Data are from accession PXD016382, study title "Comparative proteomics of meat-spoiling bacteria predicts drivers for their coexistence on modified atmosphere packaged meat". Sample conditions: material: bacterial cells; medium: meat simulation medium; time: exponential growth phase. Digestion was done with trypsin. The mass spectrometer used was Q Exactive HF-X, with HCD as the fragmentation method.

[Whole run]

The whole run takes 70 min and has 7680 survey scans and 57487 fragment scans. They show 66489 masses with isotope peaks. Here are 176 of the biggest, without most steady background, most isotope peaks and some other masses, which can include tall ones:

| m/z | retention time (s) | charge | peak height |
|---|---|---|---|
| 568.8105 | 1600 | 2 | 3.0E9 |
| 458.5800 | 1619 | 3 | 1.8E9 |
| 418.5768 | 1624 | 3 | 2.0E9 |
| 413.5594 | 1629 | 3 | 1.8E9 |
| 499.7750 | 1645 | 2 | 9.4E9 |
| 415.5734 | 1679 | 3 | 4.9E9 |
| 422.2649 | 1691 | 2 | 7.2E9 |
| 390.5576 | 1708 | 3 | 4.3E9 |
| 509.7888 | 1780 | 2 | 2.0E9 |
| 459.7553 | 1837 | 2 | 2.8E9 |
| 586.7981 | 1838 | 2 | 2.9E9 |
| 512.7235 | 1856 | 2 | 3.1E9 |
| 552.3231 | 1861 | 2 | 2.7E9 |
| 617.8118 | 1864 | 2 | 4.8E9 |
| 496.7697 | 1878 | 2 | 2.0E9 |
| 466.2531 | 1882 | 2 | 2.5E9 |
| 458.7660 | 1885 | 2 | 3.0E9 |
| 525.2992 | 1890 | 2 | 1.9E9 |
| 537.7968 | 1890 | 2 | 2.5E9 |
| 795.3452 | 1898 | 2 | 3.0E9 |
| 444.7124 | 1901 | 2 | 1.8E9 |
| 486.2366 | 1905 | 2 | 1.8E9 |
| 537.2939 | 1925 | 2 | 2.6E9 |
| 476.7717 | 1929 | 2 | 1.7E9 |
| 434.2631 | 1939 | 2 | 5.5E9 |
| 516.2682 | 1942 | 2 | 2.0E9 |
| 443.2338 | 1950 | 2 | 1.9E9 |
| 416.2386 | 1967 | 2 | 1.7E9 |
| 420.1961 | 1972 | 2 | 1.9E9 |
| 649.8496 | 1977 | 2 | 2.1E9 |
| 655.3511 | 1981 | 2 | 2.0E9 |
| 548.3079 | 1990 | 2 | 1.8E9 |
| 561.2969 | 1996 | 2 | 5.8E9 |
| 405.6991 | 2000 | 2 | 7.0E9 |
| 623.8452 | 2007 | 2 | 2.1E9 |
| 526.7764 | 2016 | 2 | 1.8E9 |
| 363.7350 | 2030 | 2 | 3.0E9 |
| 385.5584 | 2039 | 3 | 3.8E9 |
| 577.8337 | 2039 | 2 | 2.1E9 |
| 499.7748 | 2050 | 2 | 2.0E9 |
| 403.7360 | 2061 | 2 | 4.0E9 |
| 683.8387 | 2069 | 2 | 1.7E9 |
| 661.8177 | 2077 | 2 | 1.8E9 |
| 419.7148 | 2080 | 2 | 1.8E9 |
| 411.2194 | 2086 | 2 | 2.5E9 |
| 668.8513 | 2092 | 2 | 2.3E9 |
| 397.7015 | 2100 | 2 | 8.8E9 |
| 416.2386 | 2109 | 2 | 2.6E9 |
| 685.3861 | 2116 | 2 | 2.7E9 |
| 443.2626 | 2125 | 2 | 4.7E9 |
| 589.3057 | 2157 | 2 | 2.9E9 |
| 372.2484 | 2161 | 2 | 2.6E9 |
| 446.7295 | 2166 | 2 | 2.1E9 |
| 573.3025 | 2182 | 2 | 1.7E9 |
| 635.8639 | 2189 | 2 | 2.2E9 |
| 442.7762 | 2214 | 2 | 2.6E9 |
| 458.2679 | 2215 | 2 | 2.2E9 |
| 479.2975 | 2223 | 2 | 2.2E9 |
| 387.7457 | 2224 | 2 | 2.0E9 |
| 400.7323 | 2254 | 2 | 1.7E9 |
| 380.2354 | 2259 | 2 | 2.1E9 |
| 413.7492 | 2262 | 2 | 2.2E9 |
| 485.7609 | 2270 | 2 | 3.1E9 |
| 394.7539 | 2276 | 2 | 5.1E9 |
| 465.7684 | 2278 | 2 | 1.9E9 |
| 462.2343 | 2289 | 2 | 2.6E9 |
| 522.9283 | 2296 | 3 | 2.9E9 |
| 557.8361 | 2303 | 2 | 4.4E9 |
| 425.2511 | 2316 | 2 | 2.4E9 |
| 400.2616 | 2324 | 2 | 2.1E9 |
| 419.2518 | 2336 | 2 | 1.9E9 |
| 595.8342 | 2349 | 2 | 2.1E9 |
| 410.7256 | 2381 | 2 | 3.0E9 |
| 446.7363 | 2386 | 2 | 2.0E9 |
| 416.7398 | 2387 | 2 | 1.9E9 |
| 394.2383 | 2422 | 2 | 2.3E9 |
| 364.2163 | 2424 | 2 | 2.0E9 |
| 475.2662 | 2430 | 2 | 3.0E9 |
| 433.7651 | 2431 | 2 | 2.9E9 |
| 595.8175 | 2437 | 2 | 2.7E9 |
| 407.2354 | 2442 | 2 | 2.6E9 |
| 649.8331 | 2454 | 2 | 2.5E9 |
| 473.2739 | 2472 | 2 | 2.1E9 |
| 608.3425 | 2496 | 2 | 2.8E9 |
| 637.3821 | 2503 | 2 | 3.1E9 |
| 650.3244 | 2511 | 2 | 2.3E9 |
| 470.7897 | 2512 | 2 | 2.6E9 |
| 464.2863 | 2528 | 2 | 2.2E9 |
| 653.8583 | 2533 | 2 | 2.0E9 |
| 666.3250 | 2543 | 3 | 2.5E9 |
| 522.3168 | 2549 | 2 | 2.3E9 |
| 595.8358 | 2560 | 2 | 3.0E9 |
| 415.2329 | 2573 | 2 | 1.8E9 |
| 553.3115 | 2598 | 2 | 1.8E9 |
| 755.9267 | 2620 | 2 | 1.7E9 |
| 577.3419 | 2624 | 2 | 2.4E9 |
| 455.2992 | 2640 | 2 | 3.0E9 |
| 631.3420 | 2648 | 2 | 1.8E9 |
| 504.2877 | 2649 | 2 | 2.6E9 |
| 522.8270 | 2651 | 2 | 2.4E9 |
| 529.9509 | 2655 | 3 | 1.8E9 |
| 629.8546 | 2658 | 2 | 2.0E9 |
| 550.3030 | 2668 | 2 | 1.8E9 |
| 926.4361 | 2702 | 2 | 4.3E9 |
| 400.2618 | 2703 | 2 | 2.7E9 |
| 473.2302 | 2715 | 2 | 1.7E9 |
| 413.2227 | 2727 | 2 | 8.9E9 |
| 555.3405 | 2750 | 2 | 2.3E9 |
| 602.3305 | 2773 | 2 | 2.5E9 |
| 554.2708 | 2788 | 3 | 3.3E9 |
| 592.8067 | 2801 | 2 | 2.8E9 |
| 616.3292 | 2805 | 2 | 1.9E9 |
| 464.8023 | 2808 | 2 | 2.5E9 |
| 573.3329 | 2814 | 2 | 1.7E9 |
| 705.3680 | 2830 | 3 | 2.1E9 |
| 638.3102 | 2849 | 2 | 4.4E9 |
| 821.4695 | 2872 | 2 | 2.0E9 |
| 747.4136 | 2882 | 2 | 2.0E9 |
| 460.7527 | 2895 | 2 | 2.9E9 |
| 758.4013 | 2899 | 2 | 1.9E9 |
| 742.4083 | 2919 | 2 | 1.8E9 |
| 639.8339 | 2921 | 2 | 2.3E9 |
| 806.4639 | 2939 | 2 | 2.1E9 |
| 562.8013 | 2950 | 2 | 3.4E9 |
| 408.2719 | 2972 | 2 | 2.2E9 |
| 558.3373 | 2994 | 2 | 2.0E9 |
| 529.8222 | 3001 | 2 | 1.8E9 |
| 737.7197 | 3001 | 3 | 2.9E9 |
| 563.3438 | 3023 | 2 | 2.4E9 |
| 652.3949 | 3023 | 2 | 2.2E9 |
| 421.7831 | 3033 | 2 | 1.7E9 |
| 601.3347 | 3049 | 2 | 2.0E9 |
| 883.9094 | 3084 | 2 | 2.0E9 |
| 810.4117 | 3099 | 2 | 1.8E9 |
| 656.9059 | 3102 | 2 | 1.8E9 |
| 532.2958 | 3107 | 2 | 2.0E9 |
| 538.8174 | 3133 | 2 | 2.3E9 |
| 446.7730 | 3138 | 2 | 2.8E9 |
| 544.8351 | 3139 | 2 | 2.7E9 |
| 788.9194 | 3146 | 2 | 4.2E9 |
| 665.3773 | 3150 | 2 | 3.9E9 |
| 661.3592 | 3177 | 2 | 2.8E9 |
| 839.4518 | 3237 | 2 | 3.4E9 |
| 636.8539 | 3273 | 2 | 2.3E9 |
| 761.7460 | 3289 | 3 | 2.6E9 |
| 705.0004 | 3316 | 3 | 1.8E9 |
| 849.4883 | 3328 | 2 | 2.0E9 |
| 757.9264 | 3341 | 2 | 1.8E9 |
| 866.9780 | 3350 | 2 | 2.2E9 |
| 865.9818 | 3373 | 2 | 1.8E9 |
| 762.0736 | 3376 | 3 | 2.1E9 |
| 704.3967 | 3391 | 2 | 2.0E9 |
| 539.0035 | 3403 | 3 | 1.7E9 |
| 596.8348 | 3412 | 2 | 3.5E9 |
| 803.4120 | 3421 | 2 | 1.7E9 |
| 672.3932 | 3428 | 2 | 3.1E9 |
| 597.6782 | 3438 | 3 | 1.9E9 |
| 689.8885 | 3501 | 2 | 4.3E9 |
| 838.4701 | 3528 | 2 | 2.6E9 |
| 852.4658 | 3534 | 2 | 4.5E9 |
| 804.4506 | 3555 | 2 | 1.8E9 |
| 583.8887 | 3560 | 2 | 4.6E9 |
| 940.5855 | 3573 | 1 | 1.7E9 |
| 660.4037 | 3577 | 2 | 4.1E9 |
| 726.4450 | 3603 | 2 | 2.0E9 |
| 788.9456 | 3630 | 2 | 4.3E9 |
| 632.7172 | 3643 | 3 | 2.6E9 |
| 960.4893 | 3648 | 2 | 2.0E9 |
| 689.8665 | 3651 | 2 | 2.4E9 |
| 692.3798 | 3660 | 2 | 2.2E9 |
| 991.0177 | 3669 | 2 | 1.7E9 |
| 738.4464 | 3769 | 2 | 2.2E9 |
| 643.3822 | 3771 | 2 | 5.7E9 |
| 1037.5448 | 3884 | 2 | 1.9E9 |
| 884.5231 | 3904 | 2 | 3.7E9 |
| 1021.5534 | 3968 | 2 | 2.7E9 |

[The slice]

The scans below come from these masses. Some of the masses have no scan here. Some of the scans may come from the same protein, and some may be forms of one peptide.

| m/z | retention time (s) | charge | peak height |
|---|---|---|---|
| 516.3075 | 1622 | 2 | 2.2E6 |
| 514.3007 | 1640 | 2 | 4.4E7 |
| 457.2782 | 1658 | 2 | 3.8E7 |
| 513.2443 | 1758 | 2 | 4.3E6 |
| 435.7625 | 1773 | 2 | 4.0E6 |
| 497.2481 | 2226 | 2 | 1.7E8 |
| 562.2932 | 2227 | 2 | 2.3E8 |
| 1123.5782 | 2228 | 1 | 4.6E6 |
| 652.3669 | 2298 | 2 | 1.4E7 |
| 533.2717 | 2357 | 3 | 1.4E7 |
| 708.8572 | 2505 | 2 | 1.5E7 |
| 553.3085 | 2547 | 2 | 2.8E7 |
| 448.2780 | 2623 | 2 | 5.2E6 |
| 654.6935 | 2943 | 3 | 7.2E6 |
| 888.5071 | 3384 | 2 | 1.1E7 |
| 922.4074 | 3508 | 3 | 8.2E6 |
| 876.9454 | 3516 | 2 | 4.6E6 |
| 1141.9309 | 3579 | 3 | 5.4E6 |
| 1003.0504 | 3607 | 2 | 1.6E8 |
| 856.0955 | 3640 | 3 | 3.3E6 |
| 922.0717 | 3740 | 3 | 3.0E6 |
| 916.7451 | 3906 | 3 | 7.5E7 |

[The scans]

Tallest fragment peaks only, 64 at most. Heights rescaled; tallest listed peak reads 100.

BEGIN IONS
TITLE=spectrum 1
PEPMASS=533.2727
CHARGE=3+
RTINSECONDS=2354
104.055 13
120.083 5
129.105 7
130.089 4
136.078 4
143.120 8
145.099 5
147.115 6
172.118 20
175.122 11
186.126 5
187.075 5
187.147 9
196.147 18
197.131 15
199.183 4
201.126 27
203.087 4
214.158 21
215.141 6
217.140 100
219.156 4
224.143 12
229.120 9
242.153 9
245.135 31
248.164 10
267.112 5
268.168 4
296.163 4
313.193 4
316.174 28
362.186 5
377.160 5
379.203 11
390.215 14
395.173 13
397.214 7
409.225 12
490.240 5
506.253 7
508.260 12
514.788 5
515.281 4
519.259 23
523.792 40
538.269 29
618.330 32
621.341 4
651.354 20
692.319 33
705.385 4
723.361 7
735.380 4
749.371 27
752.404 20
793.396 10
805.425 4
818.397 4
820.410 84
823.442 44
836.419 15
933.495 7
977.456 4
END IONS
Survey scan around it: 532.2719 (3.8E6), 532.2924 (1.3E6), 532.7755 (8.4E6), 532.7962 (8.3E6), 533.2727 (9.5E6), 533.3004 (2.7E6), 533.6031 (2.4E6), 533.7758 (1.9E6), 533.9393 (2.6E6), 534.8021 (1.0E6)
Fragment ions: 129.105 (y1-18), 130.089 (y1-17), 147.115 (y1), 248.164 (y2), 267.112 (b2), 377.160 (b3-18), 395.173 (b3), 506.253 (y4), 508.260 (b4), 538.269 (b10-17(2+)), 621.341 (b5), 692.319 (y6), 793.396 (b7), 977.456 (y9)
Plausible peptides:
1) EHQIIDGLGEEETK (prob. 90%)
Protein: Polyribonucleotide nucleotidyltransferase (pnp, A0A1D2KHP7)

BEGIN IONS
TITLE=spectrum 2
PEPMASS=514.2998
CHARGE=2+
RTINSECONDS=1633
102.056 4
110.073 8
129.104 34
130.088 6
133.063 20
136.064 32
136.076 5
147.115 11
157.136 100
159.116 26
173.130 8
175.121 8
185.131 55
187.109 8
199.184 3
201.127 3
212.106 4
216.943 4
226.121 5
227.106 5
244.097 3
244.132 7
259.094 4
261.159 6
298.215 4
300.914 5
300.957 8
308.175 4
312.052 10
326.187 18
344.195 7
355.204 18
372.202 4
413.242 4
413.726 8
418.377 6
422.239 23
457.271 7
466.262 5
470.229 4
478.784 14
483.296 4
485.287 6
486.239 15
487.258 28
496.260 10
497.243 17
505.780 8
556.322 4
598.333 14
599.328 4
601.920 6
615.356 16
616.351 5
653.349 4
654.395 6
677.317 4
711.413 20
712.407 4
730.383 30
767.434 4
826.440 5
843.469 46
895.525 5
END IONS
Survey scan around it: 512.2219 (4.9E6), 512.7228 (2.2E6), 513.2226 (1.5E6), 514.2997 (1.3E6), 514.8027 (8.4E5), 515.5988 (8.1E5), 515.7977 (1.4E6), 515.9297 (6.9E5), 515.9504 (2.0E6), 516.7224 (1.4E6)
Fragment ions: 102.056 (Imm-E), 133.063 (y1), 157.136 (a2), 185.131 (b2), 227.106 (internal PE), 244.132 (y4(2+)), 261.159 (y2), 298.215 (b3), 308.175 (y5(2+)), 355.204 (internal KPE), 413.242 (b4), 413.726 (y7-17(2+)), 422.239 (y7(2+)), 470.229 (y4-17), 478.784 (y8(2+)), 483.296 (internal KPEK), 487.258 (y4), 505.780 (p-17(2+)), 598.333 (y5-17), 615.356 (y5), 730.383 (y6), 767.434 (b7), 826.440 (y7-17), 843.469 (y7), 895.525 (b8)
Plausible peptides:
1) ALLDKPEKN (prob. 99%)
Protein: Polyribonucleotide nucleotidyltransferase (pnp, A0A1D2KHP7)

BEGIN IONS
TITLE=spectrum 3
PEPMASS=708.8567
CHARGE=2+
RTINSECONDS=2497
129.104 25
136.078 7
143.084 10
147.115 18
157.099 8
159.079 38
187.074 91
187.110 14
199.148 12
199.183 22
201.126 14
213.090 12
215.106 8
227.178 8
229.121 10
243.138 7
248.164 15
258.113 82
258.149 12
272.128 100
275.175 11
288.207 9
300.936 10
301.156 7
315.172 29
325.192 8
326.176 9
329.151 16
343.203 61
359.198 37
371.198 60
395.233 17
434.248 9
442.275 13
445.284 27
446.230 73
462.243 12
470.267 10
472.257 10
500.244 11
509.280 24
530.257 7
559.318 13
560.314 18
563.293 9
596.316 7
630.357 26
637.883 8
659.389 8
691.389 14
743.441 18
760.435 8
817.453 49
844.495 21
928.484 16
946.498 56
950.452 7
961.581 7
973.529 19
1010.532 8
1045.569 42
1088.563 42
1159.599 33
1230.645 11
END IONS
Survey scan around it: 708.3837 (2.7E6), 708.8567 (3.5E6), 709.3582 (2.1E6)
Fragment ions: 129.104 (y1-18), 147.115 (y1), 159.079 (a2), 187.074 (b2), 258.113 (b3), 301.156 (a4), 329.151 (b4), 359.198 (y3), 446.230 (y4), 559.318 (y5), 630.357 (y6), 743.441 (y7), 844.495 (y8), 973.529 (y9), 1088.563 (y10), 1159.599 (y11), 1230.645 (y12)
Plausible peptides:
1) DAAADETLAISPDK (prob. 99%)
Protein: Linear amide C-N hydrolase (CNY62_12745, A0A1D2LKP9)
Likely co-fragmented peptide: VGDVVEGTVDGIQK/2 at m/z 708.38, with 157.099 (b2), 272.128 (b3), 275.175 (y2), 371.198 (b4), 445.284 (y4), 470.267 (b5), 560.314 (y5), 760.435 (y7), 817.453 (y8), 946.498 (y9), 1045.569 (y10)

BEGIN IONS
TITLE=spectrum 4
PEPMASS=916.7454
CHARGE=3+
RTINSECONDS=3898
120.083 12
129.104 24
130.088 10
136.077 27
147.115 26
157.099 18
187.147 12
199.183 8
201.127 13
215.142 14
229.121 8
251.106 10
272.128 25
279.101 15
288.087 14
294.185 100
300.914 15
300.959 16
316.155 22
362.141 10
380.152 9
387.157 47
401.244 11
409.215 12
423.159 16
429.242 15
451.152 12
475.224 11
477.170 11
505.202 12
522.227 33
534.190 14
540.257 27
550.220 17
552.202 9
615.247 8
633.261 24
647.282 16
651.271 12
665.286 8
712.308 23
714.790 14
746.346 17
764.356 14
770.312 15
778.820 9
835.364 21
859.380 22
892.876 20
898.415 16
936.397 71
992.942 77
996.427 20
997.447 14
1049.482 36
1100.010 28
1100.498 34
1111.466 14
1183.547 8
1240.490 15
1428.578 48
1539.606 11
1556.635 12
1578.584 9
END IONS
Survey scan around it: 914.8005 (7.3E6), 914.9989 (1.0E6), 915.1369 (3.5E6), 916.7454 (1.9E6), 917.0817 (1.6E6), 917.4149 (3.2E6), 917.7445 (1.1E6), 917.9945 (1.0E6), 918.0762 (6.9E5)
Fragment ions: 120.083 (Imm-F), 129.104 (a2), 130.088 (y1-17), 136.077 (Imm-Y), 147.115 (y1), 157.099 (b2), 187.147 (internal TI-28), 201.127 (internal LS), 215.142 (internal TI), 229.121 (internal DI), 251.106 (internal DY-28), 272.128 (b3), 279.101 (internal DY), 288.087 (internal GDD), 294.185 (y2), 316.155 (internal LSD), 362.141 (internal DYT-18), 380.152 (internal DYT), 387.157 (b4), 409.215 (y3), 429.242 (internal ILSD), 451.152 (internal GDDY), 522.227 (a5), 540.257 (y4), 550.220 (b5), 633.261 (b6-18), 651.271 (b6), 712.308 (y6), 714.790 (y12(2+)), 746.346 (b7-18), 764.356 (b7), 770.312 (y13-17(2+)), 778.820 (y13(2+)), 835.364 (y14(2+)), 859.380 (y7), 892.876 (y15(2+)), 936.397 (y16(2+)), 992.942 (y17(2+)), 996.427 (y8), 1049.482 (y18(2+)), 1100.010 (y19(2+)), 1111.466 (y9), 1428.578 (y12), 1539.606 (y13-17), 1556.635 (y13)
Plausible peptides:
1) VGDDYTILSDIQGMEDHFGDMDFK (prob. 99%)
Protein: Polyribonucleotide nucleotidyltransferase (pnp, A0A1D2KHP7)

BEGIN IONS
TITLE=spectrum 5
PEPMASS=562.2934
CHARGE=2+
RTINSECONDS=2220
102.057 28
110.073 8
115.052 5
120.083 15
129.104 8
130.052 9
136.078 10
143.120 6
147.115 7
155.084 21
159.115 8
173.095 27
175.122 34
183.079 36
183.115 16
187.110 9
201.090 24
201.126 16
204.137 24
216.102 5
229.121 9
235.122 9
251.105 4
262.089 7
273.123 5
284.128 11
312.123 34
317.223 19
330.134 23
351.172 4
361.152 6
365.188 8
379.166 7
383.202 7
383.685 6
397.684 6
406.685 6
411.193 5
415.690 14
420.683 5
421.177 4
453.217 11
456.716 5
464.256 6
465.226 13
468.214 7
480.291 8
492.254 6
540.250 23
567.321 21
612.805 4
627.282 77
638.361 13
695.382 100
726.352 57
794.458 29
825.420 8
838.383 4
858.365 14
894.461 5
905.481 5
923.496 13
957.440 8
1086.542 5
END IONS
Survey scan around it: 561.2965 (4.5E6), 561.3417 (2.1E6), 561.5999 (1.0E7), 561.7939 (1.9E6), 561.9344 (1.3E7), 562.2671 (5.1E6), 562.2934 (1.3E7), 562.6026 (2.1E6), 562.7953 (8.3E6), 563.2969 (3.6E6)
Fragment ions: 102.057 (a1), 129.104 (y1-18), 136.078 (Imm-Y), 147.115 (y1), 173.095 (a2), 183.079 (b2-18), 187.110 (y2-17), 201.090 (b2), 201.126 (internal EV-28), 204.137 (y2), 216.102 (internal GAS), 229.121 (internal EV), 251.105 (internal SY), 312.123 (b3-18), 317.223 (y3), 330.134 (b3), 379.166 (internal GASY), 411.193 (b4-18), 468.214 (b5-18), 480.291 (y4), 567.321 (y5), 638.361 (y6), 695.382 (y7), 794.458 (y8), 905.481 (y9-18), 923.496 (y9)
Plausible peptides:
1) EAEVGASYLGK (prob. 99%)
Protein: Polyribonucleotide nucleotidyltransferase (pnp, A0A1D2KHP7)

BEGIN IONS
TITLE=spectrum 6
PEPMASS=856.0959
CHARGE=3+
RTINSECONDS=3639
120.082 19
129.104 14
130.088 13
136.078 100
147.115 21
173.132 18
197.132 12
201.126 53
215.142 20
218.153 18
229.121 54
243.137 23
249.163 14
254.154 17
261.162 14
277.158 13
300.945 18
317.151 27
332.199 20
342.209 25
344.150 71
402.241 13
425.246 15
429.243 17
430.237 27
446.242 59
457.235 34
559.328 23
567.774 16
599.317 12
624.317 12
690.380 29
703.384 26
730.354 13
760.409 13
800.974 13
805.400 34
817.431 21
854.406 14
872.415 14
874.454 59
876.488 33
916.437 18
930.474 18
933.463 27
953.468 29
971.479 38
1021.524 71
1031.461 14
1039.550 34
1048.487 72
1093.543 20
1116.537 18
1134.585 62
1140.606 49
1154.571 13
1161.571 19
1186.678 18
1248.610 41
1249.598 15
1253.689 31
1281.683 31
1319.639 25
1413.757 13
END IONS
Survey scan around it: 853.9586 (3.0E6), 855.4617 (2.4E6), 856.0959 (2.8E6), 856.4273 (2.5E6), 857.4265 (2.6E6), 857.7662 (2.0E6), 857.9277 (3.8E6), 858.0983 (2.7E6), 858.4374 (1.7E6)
Fragment ions: 129.104 (y1-18), 130.088 (y1-17), 136.078 (Imm-Y), 147.115 (y1), 201.126 (a2), 215.142 (internal IE-28), 218.153 (y2), 229.121 (b2), 243.137 (internal IE), 249.163 (internal YI-28), 277.158 (internal YI), 332.199 (y3), 342.209 (b3), 446.242 (y4), 559.328 (y5), 599.317 (b5), 690.380 (y6), 805.400 (y7), 854.406 (b8-18), 872.415 (b8), 916.437 (y8-17), 933.463 (y8), 953.468 (b9-18), 971.479 (b9), 1031.461 (y9-17), 1048.487 (y9), 1116.537 (b10-18), 1161.571 (y10), 1248.610 (y11), 1319.639 (y12)
Plausible peptides:
1) IDIEQDGTVYIASLDQDMINNAK (prob. 99%)
Protein: Polyribonucleotide nucleotidyltransferase (pnp, A0A1D2KHP7)

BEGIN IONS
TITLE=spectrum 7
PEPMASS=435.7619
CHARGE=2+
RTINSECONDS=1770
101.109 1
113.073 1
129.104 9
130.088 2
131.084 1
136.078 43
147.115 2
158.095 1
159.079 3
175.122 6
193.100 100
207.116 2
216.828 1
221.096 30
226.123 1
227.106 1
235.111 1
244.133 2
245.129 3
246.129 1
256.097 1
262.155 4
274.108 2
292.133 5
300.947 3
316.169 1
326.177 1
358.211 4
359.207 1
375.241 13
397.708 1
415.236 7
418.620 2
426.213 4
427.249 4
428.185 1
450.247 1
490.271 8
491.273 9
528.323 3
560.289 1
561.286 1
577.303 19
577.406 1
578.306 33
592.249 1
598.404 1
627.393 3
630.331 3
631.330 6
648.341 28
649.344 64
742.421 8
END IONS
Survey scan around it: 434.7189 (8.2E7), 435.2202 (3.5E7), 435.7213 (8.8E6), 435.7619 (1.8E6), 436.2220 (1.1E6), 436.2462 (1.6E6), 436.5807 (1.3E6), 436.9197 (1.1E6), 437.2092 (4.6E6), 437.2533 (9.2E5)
Fragment ions: 101.109 (a1), 129.104 (y1-18), 130.088 (y1-17), 147.115 (y1), 226.123 (b2-18), 227.106 (b2-17), 244.133 (b2), 326.177 (b3-17), 358.211 (y4), 415.236 (y5), 427.249 (p-17(2+)), 528.323 (y6), 627.393 (y7), 742.421 (y8)
Plausible peptides:
1) KDVIGPGGK (prob. 90%)
Protein: Polyribonucleotide nucleotidyltransferase (pnp, A0A1D2KHP7)

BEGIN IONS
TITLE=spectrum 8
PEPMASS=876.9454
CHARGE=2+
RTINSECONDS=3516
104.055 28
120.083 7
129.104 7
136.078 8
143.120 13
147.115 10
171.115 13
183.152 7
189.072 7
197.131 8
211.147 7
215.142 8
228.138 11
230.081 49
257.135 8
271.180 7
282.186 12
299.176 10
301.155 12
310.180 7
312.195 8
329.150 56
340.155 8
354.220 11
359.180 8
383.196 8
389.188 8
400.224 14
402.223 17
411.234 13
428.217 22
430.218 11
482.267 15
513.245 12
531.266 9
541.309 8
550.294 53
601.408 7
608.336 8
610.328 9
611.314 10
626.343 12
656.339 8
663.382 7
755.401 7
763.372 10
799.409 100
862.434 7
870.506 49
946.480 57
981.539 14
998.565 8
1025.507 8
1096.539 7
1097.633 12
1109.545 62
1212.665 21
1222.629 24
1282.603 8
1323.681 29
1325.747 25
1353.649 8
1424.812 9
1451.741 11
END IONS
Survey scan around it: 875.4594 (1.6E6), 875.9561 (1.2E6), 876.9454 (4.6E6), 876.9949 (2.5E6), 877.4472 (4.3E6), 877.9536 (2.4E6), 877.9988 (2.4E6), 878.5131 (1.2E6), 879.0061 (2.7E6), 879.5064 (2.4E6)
Fragment ions: 104.055 (Imm-M), 120.083 (Imm-F), 129.104 (y1-18), 136.078 (Imm-Y), 143.120 (a2), 147.115 (y1), 171.115 (b2), 189.072 (internal MG), 197.131 (internal TL-18), 215.142 (internal TL), 310.180 (y2), 359.180 (b4), 389.188 (internal PGYA), 402.223 (a5), 411.234 (y3), 430.218 (b5), 482.267 (y4), 531.266 (b6), 626.343 (b7-18), 799.409 (y7), 946.480 (y8), 1109.545 (y9), 1222.629 (y10), 1323.681 (y11), 1451.741 (y13)
Plausible peptides:
1) GLMGATLYFPGYATYK (prob. 90%)
Protein: Linear amide C-N hydrolase (CNY62_12745, A0A1D2LKP9)

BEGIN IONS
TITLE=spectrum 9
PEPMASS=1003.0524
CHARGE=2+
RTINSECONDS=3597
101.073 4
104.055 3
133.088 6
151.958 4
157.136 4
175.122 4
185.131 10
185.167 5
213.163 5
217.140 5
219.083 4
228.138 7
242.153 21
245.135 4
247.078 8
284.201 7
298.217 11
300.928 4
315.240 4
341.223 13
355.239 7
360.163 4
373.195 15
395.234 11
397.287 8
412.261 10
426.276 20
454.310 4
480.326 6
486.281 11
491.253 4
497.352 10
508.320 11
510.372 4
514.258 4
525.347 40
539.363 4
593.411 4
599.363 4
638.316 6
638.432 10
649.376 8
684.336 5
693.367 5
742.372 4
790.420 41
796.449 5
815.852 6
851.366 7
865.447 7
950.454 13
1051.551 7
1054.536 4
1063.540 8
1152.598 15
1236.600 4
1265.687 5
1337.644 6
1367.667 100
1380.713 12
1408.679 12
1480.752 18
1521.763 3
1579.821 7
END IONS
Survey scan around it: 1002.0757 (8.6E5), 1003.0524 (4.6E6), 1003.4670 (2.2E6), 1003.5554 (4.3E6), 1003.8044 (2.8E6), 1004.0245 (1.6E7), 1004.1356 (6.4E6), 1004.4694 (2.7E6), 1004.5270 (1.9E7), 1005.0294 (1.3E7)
Fragment ions: 101.073 (Imm-Q), 157.136 (a2), 175.122 (y1), 185.131 (b2), 228.138 (internal QV), 242.153 (internal LQ), 298.217 (b3), 341.223 (internal LQV), 355.239 (internal LLQ), 426.276 (b4), 454.310 (internal LLQV), 497.352 (a5), 508.320 (b5-17), 525.347 (b5), 638.432 (b6), 649.376 (y5), 684.336 (y11(2+)), 790.420 (y13(2+)), 796.449 (y6), 1054.536 (y8), 1367.667 (y11), 1480.752 (y12), 1579.821 (y13)
Plausible peptides:
1) ALLQVIPSEEEFPYTIR (prob. 99%)
Protein: Polyribonucleotide nucleotidyltransferase (pnp, A0A1D2KHP7)
Likely co-fragmented peptide: VIEDGIDITSVNIGGMAFR/2 at m/z 1004.03, with 213.163 (b2), 514.258 (b5), 638.316 (y6), 742.372 (b7), 865.447 (y8), 1051.551 (y10), 1152.598 (y11), 1265.687 (y12), 1380.713 (y13)

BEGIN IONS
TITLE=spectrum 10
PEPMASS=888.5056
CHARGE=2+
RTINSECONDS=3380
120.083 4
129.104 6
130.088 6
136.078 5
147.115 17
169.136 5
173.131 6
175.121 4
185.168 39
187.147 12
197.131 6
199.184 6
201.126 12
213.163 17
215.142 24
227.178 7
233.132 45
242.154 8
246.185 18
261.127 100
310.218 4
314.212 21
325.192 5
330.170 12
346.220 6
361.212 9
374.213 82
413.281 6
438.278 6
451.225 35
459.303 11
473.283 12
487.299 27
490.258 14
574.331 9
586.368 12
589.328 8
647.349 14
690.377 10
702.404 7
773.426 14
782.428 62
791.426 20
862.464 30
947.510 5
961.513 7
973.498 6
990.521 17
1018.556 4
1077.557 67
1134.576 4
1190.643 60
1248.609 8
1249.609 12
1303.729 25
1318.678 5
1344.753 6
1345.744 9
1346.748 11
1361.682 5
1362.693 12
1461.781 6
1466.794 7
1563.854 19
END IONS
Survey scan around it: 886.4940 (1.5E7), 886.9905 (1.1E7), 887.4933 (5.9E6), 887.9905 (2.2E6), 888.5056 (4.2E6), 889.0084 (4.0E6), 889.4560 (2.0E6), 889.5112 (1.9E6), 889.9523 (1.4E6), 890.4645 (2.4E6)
Fragment ions: 129.104 (y1-18), 130.088 (y1-17), 136.078 (Imm-Y), 147.115 (y1), 173.131 (internal LS-28), 185.168 (a2), 199.184 (internal IL-28), 201.126 (internal LS), 213.163 (b2), 227.178 (internal IL), 233.132 (internal PY-28), 246.185 (y2), 261.127 (internal PY), 310.218 (b3), 314.212 (internal ILS), 330.170 (internal TVE), 361.212 (y3), 374.213 (internal IPY), 473.283 (b4), 487.299 (internal IPYI), 490.258 (y4), 574.331 (internal PYILS), 586.368 (b5), 589.328 (y5), 690.377 (y6), 773.426 (y14-18(2+)), 782.428 (y14(2+)), 791.426 (y7), 862.464 (y8), 973.498 (y9-17), 990.521 (y9), 1077.557 (y10), 1190.643 (y11), 1303.729 (y12), 1466.794 (y13), 1563.854 (y14)
Plausible peptides:
1) VIPYILSQATTVEDVK (prob. 99%)
Protein: Linear amide C-N hydrolase (CNY62_12745, A0A1D2LKP9)

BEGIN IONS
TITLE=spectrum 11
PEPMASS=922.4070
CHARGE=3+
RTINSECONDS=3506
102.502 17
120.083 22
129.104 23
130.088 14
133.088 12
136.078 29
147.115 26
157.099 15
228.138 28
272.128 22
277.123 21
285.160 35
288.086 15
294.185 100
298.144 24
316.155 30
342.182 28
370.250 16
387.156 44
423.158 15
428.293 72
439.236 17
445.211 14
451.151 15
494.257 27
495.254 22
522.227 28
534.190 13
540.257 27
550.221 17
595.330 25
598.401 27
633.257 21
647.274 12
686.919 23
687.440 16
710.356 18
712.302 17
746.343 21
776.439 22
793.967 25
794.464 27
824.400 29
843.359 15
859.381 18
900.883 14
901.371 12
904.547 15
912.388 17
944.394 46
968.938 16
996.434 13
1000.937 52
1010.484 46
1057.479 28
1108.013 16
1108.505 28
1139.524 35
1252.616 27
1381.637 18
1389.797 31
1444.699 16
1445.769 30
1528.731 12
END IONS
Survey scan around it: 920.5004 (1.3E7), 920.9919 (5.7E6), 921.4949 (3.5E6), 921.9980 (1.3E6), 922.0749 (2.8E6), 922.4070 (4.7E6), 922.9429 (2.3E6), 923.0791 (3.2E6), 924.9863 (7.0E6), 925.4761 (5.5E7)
Fragment ions: 120.083 (Imm-F), 129.104 (a2), 130.088 (y1-17), 136.078 (Imm-Y), 147.115 (y1), 157.099 (b2), 272.128 (b3), 288.086 (internal GDD), 294.185 (y2), 298.144 (internal LSD-18), 316.155 (internal LSD), 387.156 (b4), 451.151 (internal GDDY), 522.227 (a5), 540.257 (y4), 550.221 (b5), 633.257 (b6-18), 712.302 (y6), 746.343 (b7-18), 843.359 (y14(2+)), 859.381 (y7), 900.883 (y15(2+)), 912.388 (y16-64(2+)), 944.394 (y16(2+)), 968.938 (y17-64(2+)), 996.434 (y8), 1000.937 (y17(2+)), 1057.479 (y18(2+)), 1108.013 (y19(2+)), 1108.505 (y19(2+) iso1)
Plausible peptides:
1) VGDDYTILSDIQGM(ox)EDHFGDMDFK picked at isotope +1 (prob. 99%)
Protein: Polyribonucleotide nucleotidyltransferase (pnp, A0A1D2KHP7)

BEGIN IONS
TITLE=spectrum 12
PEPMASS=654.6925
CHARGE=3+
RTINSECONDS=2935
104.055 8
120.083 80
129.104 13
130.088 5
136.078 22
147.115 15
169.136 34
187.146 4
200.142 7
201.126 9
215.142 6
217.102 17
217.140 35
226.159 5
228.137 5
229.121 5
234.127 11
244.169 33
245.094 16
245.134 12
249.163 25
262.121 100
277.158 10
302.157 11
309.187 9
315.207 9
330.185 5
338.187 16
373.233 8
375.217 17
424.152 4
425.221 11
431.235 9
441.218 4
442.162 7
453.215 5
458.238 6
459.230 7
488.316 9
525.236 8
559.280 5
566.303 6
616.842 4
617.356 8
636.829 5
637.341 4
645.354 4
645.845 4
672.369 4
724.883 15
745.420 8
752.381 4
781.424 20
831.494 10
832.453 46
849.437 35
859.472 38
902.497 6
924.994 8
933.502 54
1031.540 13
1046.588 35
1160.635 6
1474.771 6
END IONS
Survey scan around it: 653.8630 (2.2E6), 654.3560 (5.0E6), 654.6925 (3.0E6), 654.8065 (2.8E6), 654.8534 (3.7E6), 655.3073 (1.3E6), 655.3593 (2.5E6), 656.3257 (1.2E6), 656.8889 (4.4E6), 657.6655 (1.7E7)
Fragment ions: 104.055 (Imm-M), 129.104 (y1-18), 130.088 (y1-17), 136.078 (Imm-Y), 147.115 (y1), 217.140 (a2), 226.159 (y2-18), 244.169 (y2), 245.134 (b2), 302.157 (b3), 315.207 (y3), 375.217 (y7(2+)), 616.842 (y11(2+)), 724.883 (y13(2+)), 781.424 (y14(2+)), 859.472 (y16(2+)), 924.994 (y17(2+))
Plausible peptides:
1) LMGVISETRPELSAYAPK (prob. 99%)
Protein: Polyribonucleotide nucleotidyltransferase (pnp, A0A1D2KHP7)

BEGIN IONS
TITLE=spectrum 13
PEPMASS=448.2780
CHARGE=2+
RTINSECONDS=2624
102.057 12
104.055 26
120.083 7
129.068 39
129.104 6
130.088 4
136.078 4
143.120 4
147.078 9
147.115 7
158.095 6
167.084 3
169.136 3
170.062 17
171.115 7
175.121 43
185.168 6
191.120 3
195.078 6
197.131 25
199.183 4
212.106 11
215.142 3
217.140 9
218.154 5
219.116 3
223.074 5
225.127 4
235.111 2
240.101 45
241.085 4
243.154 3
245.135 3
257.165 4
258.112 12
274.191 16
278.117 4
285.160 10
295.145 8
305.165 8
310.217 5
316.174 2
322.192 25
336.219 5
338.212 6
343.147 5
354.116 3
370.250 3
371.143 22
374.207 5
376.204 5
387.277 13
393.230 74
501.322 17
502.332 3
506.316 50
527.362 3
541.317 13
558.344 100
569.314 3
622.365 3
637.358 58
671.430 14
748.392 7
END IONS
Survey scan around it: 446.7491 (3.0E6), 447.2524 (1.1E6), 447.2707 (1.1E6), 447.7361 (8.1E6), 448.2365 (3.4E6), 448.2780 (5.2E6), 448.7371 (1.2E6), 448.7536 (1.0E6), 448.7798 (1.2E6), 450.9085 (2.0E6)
Fragment ions: 102.057 (Imm-E), 158.095 (y1-17), 175.121 (y1), 197.131 (a2), 225.127 (b2), 257.165 (y2-17), 274.191 (y2), 285.160 (internal IGN), 310.217 (a3), 336.219 (y6(2+)), 338.212 (b3), 370.250 (y3-17), 387.277 (y3), 501.322 (y4), 541.317 (y5-17), 558.344 (y5), 622.365 (b6), 671.430 (y6)
Plausible peptides:
1) (pyro)-EIIGNIVR (prob. 75%)
Protein: Polyribonucleotide nucleotidyltransferase (pnp, A0A1D2KHP7), if the peptide is right

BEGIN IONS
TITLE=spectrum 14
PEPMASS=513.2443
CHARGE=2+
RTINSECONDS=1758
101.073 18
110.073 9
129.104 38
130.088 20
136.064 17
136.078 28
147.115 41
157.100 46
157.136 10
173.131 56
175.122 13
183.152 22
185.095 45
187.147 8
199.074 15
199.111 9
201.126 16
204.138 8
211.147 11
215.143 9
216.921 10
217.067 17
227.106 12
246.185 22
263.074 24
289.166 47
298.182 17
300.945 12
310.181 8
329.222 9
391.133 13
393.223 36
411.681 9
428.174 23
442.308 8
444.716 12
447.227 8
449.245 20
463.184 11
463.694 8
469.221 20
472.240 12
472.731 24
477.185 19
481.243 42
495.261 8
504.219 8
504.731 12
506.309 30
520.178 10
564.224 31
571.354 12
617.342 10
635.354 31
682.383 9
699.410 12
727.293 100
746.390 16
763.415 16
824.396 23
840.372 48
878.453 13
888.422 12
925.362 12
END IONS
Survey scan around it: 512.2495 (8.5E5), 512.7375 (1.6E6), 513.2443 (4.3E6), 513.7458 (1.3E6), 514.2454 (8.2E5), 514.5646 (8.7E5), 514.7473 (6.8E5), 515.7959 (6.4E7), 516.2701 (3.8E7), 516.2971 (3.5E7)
Fragment ions: 101.073 (Imm-Q), 129.104 (y1-18), 130.088 (y1-17), 147.115 (y1), 199.074 (b2-64), 246.185 (y2), 263.074 (b2), 329.222 (y3-64), 391.133 (b3), 393.223 (y3), 442.308 (y4-64), 481.243 (p-64(2+)), 504.731 (p-17(2+)), 506.309 (y4), 520.178 (b4), 571.354 (y5-64), 617.342 (y5-18), 635.354 (y5), 699.410 (y6-64), 746.390 (y6-17), 763.415 (y6)
Plausible peptides:
1) M(ox)DQEIM(ox)VK (prob. 99%)
Protein: Polyribonucleotide nucleotidyltransferase (pnp, A0A1D2KHP7)

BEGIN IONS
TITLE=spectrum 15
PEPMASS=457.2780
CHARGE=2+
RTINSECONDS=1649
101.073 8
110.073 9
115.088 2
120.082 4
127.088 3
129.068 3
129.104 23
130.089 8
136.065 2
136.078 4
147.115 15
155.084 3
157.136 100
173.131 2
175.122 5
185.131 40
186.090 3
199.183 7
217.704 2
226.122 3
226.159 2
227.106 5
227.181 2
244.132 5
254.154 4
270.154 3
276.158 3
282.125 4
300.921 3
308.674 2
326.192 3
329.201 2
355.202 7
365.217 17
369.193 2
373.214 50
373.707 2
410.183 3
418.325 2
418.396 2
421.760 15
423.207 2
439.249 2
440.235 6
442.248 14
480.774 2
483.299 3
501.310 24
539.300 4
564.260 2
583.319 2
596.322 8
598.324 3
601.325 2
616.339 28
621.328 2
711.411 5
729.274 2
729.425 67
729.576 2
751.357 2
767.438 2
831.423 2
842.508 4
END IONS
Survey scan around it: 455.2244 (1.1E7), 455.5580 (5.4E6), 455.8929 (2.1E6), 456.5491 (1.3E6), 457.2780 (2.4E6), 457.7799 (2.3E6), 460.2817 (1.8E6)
Against scan 2, the neutral mass is about 114.04 Da lighter. Recurring here: scan 2's b2 and b7. Shifted by that mass: that scan's y2 to 147.115 (y1 here), y4 to 373.214 (y3 here), y5 to 501.310 (y4 here), y6 to 616.339 (y5 here), y7 to 729.425 (y6 here).
Fragment ions: 129.104 (y1-18), 130.089 (y1-17), 147.115 (y1), 157.136 (a2), 185.131 (b2), 199.183 (internal LL-28), 226.159 (internal KP), 227.106 (internal PE), 227.181 (internal LL), 244.132 (internal DK), 276.158 (y2), 308.674 (y5(2+)), 355.202 (y3-18), 365.217 (y6(2+)), 373.214 (y3), 421.760 (y7(2+)), 483.299 (y4-18), 501.310 (y4), 598.324 (y5-18), 616.339 (y5), 711.411 (y6-18), 729.425 (y6), 767.438 (b7), 842.508 (y7)
Plausible peptides:
1) ALLDKPEK (prob. 99%)
Protein: Polyribonucleotide nucleotidyltransferase (pnp, A0A1D2KHP7)

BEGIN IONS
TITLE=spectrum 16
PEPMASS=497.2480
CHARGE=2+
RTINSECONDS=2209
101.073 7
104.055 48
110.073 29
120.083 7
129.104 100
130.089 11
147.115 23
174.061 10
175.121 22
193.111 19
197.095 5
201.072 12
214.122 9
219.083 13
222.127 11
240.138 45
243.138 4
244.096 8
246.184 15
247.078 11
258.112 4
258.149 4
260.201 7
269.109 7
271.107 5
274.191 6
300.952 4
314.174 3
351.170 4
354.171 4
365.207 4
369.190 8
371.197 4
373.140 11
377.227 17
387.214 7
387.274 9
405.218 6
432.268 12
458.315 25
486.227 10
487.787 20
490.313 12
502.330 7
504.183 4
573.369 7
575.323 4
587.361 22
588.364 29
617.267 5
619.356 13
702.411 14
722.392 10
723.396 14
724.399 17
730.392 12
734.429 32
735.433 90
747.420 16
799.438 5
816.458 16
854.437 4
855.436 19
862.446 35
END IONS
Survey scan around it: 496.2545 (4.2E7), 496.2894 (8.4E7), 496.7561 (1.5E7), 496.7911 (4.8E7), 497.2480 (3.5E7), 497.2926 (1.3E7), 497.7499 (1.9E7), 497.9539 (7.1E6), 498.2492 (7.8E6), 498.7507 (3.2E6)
Fragment ions: 101.073 (Imm-Q), 104.055 (Imm-M), 129.104 (y1-18), 130.089 (y1-17), 147.115 (y1), 219.083 (a2), 246.184 (y2), 247.078 (b2), 365.207 (y6-18(2+)), 371.197 (internal QEI), 373.140 (internal DQE), 377.227 (y3), 486.227 (internal DQEI), 490.313 (y4), 504.183 (b4), 617.267 (b5), 619.356 (y5), 730.392 (y6-17), 747.420 (y6), 862.446 (y7)
Plausible peptides:
1) MDQEIMVK (prob. 99%)
Protein: Polyribonucleotide nucleotidyltransferase (pnp, A0A1D2KHP7)

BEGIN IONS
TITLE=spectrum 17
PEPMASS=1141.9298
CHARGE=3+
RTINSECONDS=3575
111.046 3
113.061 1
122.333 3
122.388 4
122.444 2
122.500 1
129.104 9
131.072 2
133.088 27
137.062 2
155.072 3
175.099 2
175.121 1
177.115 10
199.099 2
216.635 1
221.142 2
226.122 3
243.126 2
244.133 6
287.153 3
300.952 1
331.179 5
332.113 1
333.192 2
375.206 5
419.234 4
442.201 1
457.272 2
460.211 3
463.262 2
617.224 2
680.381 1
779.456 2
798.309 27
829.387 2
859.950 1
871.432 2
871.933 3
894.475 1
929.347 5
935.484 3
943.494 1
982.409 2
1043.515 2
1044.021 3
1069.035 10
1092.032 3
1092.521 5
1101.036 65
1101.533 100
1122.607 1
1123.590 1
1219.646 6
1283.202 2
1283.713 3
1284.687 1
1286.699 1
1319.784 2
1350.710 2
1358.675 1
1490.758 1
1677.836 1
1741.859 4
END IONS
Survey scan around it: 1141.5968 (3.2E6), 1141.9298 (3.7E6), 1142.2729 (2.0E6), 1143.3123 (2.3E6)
Fragment ions: -
Plausible peptides: not identified

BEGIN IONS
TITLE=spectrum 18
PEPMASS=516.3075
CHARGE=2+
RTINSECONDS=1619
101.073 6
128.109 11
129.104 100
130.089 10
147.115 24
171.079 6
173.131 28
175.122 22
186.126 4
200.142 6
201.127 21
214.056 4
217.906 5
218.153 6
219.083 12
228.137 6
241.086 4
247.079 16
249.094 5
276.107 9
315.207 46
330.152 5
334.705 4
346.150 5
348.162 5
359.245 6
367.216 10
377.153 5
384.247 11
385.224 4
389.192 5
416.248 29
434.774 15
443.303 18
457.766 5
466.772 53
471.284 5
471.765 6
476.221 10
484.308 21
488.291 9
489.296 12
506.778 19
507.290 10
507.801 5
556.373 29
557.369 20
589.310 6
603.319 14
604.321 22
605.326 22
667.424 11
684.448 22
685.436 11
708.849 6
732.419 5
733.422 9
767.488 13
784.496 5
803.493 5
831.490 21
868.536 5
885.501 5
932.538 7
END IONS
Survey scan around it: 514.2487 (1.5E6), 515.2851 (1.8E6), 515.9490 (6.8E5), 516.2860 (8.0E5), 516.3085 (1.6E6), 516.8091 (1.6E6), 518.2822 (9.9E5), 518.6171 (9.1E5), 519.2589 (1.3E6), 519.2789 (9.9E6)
Fragment ions: 101.073 (Imm-Q), 129.104 (y1-18), 130.089 (y1-17), 147.115 (y1), 173.131 (a2), 200.142 (y2-18), 201.127 (b2), 218.153 (y2), 249.094 (internal TM(ox)), 276.107 (internal M(ox)Q), 315.207 (y3), 330.152 (b3-18), 348.162 (b3), 377.153 (internal TM(ox)Q), 384.247 (y7-64(2+)), 389.192 (internal M(ox)QI), 416.248 (y7(2+)), 434.774 (y8-64(2+)), 443.303 (y4), 457.766 (y8-18(2+)), 466.772 (y8(2+)), 476.221 (b4), 484.308 (p-64(2+)), 589.310 (b5), 667.424 (y6-17), 684.448 (y6), 767.488 (y7-64), 831.490 (y7), 868.536 (y8-64), 885.501 (b8), 932.538 (y8)
Plausible peptides:
1) VTM(ox)QIKPAK (prob. 99%)
Protein: Polyribonucleotide nucleotidyltransferase (pnp, A0A1D2KHP7)

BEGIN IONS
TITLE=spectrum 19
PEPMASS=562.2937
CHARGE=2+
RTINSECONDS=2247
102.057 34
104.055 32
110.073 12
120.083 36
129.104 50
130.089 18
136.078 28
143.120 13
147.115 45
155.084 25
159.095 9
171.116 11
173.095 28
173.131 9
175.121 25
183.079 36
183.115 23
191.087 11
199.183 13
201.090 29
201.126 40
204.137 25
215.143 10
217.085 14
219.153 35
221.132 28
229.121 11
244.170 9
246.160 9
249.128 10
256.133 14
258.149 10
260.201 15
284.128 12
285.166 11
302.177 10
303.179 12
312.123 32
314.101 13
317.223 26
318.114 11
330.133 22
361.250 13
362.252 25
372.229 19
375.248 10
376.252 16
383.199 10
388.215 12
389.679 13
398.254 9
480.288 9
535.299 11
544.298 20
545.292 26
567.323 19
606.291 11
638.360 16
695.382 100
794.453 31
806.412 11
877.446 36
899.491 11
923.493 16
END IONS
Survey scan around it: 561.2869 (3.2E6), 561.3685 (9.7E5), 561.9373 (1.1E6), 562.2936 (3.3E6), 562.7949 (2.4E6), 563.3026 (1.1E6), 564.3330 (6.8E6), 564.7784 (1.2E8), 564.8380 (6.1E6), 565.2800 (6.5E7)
Same precursor as scan 5 and at about the same time. Recurring here: that scan's y2, y3, y4, y5, y6, y7, y8 and y9.
Fragment ions: 102.057 (a1), 129.104 (y1-18), 130.089 (y1-17), 136.078 (Imm-Y), 147.115 (y1), 173.095 (a2), 183.079 (b2-18), 201.090 (b2), 204.137 (y2), 312.123 (b3-18), 317.223 (y3), 330.133 (b3), 480.288 (y4), 567.323 (y5), 638.360 (y6), 695.382 (y7), 794.453 (y8), 923.493 (y9)
Plausible peptides:
1) EAEVGASYLGK (prob. 99%)
Protein: Polyribonucleotide nucleotidyltransferase (pnp, A0A1D2KHP7)

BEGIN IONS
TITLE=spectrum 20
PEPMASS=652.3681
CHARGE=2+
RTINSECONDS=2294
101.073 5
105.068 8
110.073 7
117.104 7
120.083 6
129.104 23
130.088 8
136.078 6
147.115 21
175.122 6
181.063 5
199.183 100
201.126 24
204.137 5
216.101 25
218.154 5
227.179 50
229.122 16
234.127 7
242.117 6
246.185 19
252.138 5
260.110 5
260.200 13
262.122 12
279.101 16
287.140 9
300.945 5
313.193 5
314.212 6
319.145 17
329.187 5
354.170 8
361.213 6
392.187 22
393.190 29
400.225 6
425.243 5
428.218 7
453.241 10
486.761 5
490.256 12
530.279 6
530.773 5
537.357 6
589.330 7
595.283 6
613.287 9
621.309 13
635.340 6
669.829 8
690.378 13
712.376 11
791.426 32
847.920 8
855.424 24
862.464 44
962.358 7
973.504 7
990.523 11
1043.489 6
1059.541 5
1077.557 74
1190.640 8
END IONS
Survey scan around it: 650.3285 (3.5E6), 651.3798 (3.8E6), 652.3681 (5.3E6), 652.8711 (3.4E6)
Relative to scan 10, the neutral mass is about 472.27 Da lighter. Recurring here: that scan's y4, y5, y6, y7, y8, y9, y10 and y11.
Fragment ions: 101.073 (Imm-Q), 129.104 (y1-18), 130.088 (y1-17), 147.115 (y1), 199.183 (a2), 201.126 (internal LS), 216.101 (internal SQ), 227.179 (b2), 229.122 (internal VE), 246.185 (y2), 287.140 (internal SQA), 314.212 (b3), 329.187 (internal LSQ), 361.213 (y3), 400.225 (internal LSQA), 425.243 (b4-17), 486.761 (y9-18(2+)), 490.256 (y4), 530.279 (y10-18(2+)), 530.773 (y10-17(2+)), 589.330 (y5), 690.378 (y6), 791.426 (y7), 862.464 (y8), 973.504 (y9-17), 990.523 (y9), 1059.541 (y10-18), 1077.557 (y10), 1190.640 (y11)
Plausible peptides:
1) ILSQATTVEDVK (prob. 99%)
Protein: Linear amide C-N hydrolase (CNY62_12745, A0A1D2LKP9)

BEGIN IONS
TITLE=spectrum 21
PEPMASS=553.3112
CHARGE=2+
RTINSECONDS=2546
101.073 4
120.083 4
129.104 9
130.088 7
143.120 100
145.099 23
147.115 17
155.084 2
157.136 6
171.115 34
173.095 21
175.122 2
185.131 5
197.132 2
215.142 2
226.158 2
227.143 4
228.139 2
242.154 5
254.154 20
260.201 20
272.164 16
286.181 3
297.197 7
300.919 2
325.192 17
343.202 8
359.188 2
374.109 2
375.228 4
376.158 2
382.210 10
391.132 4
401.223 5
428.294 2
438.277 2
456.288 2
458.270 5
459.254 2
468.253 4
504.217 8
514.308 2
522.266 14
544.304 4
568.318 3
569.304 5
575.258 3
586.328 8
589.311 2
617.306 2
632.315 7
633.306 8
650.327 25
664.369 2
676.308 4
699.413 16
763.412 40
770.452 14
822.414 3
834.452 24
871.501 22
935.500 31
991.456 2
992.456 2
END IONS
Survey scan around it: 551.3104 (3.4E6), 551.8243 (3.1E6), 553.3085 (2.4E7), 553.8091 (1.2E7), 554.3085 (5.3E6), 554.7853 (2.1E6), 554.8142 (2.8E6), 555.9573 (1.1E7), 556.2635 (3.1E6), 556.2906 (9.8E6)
Fragment ions: 101.073 (Imm-Q), 129.104 (y1-18), 130.088 (y1-17), 143.120 (a2), 145.099 (internal TA-28), 147.115 (y1), 155.084 (internal TA-18), 157.136 (internal AL-28), 171.115 (b2), 173.095 (internal TA), 185.131 (internal AL), 197.132 (internal IT-18), 215.142 (internal IT), 242.154 (internal LQ), 254.154 (b3-18), 260.201 (y2), 272.164 (b3), 286.181 (internal ITA), 325.192 (b4-18), 343.202 (b4), 375.228 (y3), 376.158 (internal M(ox)DI), 382.210 (y6(2+)), 391.132 (internal QM(ox)D), 428.294 (a5), 438.277 (b5-18), 456.288 (b5), 458.270 (y4-64), 468.253 (y8(2+)), 504.217 (internal LQM(ox)D), 522.266 (y4), 544.304 (p-18(2+)), 586.328 (y5-64), 632.315 (y5-18), 633.306 (y5-17), 650.327 (y5), 699.413 (y6-64), 763.412 (y6), 770.452 (y7-64), 834.452 (y7), 871.501 (y8-64), 935.500 (y8)
Plausible peptides:
1) GITALQM(ox)DIK (prob. 90%)
Protein: Polyribonucleotide nucleotidyltransferase (pnp, A0A1D2KHP7)

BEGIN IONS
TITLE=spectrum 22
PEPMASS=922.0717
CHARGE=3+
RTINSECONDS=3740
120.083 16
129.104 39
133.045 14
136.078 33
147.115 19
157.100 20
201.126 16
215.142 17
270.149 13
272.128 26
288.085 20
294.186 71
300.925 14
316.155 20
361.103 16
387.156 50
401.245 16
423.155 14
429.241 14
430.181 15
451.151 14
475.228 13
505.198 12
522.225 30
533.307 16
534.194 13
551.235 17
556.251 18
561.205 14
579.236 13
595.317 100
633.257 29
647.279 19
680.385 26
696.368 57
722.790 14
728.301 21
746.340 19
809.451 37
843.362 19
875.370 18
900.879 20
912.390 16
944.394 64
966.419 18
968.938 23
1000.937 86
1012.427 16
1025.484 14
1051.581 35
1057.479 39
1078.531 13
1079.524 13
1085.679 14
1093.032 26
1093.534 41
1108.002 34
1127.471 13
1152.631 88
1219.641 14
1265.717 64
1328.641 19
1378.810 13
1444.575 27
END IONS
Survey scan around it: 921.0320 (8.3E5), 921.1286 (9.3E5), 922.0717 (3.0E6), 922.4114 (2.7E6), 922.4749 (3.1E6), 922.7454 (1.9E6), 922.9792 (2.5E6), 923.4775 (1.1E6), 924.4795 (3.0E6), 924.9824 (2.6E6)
Against scan 4, this peptide measures about 15.98 Da heavier. Recurring here: that scan's b2, b3, b4, y1 and y2. Moved by the same mass, divided by the ion's charge: that scan's y6 to 728.301, y7 to 875.370, y8 to 1012.427, y12 to 1444.575, y12(2+) to 722.790.
Fragment ions: 120.083 (Imm-F), 129.104 (a2), 136.078 (Imm-Y), 147.115 (y1), 157.100 (b2), 201.126 (internal LS), 215.142 (internal TI), 272.128 (b3), 288.085 (internal GDD), 294.186 (y2), 316.155 (internal LSD), 387.156 (b4), 429.241 (internal ILSD), 451.151 (internal GDDY), 556.251 (y4), 633.257 (b6-18), 722.790 (y12(2+)), 728.301 (y6), 746.340 (b7-18), 843.362 (y14(2+)), 875.370 (y7), 900.879 (y15(2+)), 912.390 (y16-64(2+)), 944.394 (y16(2+)), 968.938 (y17-64(2+)), 1000.937 (y17(2+)), 1012.427 (y8), 1025.484 (y18-64(2+)), 1057.479 (y18(2+)), 1108.002 (y19(2+)), 1127.471 (y9), 1444.575 (y12)
Plausible peptides:
1) VGDDYTILSDIQGMEDHFGDM(ox)DFK (prob. 90%)
Protein: Polyribonucleotide nucleotidyltransferase (pnp, A0A1D2KHP7)
Likely co-fragmented peptide: MSC(cam)SLLTEILTPTYSK/2 at m/z 922.48, with 579.236 (b5), 595.317 (y5), 696.368 (y6), 809.451 (y7), 1051.581 (y9), 1152.631 (y10), 1265.717 (y11), 1378.810 (y12)

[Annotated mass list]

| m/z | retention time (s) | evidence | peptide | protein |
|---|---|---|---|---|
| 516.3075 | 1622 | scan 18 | VTM(ox)QIKPAK | pnp |
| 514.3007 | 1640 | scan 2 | ALLDKPEKN | pnp |
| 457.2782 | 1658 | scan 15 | ALLDKPEK | pnp |
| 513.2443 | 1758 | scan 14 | M(ox)DQEIM(ox)VK | pnp |
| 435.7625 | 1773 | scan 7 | KDVIGPGGK | pnp |
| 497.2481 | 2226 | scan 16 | MDQEIMVK | pnp |
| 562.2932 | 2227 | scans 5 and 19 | EAEVGASYLGK | pnp |
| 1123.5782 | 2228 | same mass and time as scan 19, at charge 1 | EAEVGASYLGK | pnp |
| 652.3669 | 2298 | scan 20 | ILSQATTVEDVK | Linear amide C-N hydrolase (A0A1D2LKP9) |
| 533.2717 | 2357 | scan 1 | EHQIIDGLGEEETK | pnp |
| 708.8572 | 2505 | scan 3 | DAAADETLAISPDK | Linear amide C-N hydrolase (A0A1D2LKP9) |
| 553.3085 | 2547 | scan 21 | GITALQM(ox)DIK | pnp |
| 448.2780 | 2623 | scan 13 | (pyro)-EIIGNIVR (uncertain) | pnp, if the peptide is right |
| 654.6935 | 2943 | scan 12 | LMGVISETRPELSAYAPK | pnp |
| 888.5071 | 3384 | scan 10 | VIPYILSQATTVEDVK | Linear amide C-N hydrolase (A0A1D2LKP9) |
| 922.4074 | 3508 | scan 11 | VGDDYTILSDIQGM(ox)EDHFGDMDFK picked at isotope +1 | pnp |
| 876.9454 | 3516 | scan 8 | GLMGATLYFPGYATYK | Linear amide C-N hydrolase (A0A1D2LKP9) |
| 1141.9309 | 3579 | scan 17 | not assigned | - |
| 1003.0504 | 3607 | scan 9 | ALLQVIPSEEEFPYTIR | pnp |
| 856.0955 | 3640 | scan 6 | IDIEQDGTVYIASLDQDMINNAK | pnp |
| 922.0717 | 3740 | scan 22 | VGDDYTILSDIQGMEDHFGDM(ox)DFK | pnp |
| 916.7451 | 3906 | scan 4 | VGDDYTILSDIQGMEDHFGDMDFK | pnp |

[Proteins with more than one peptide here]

- Scans 1, 2, 4, 5, 6, 7, 9, 11, 12, 14, 15, 16, 18, 19, 21 and 22: 12 peptides of Polyribonucleotide nucleotidyltransferase (pnp, A0A1D2KHP7). These scans cover residues 365-378, 414-430, 475-498, 505-514, 541-558, 560-568, 570-578, 591-613, 622-632, 672-679 and 695-703 of its 703 residues. Scan 13 may belong here too.
- Scans 3, 8, 10 and 20: 4 peptides of Linear amide C-N hydrolase (CNY62_12745, A0A1D2LKP9). These scans cover residues 78-123 of its 333 residues.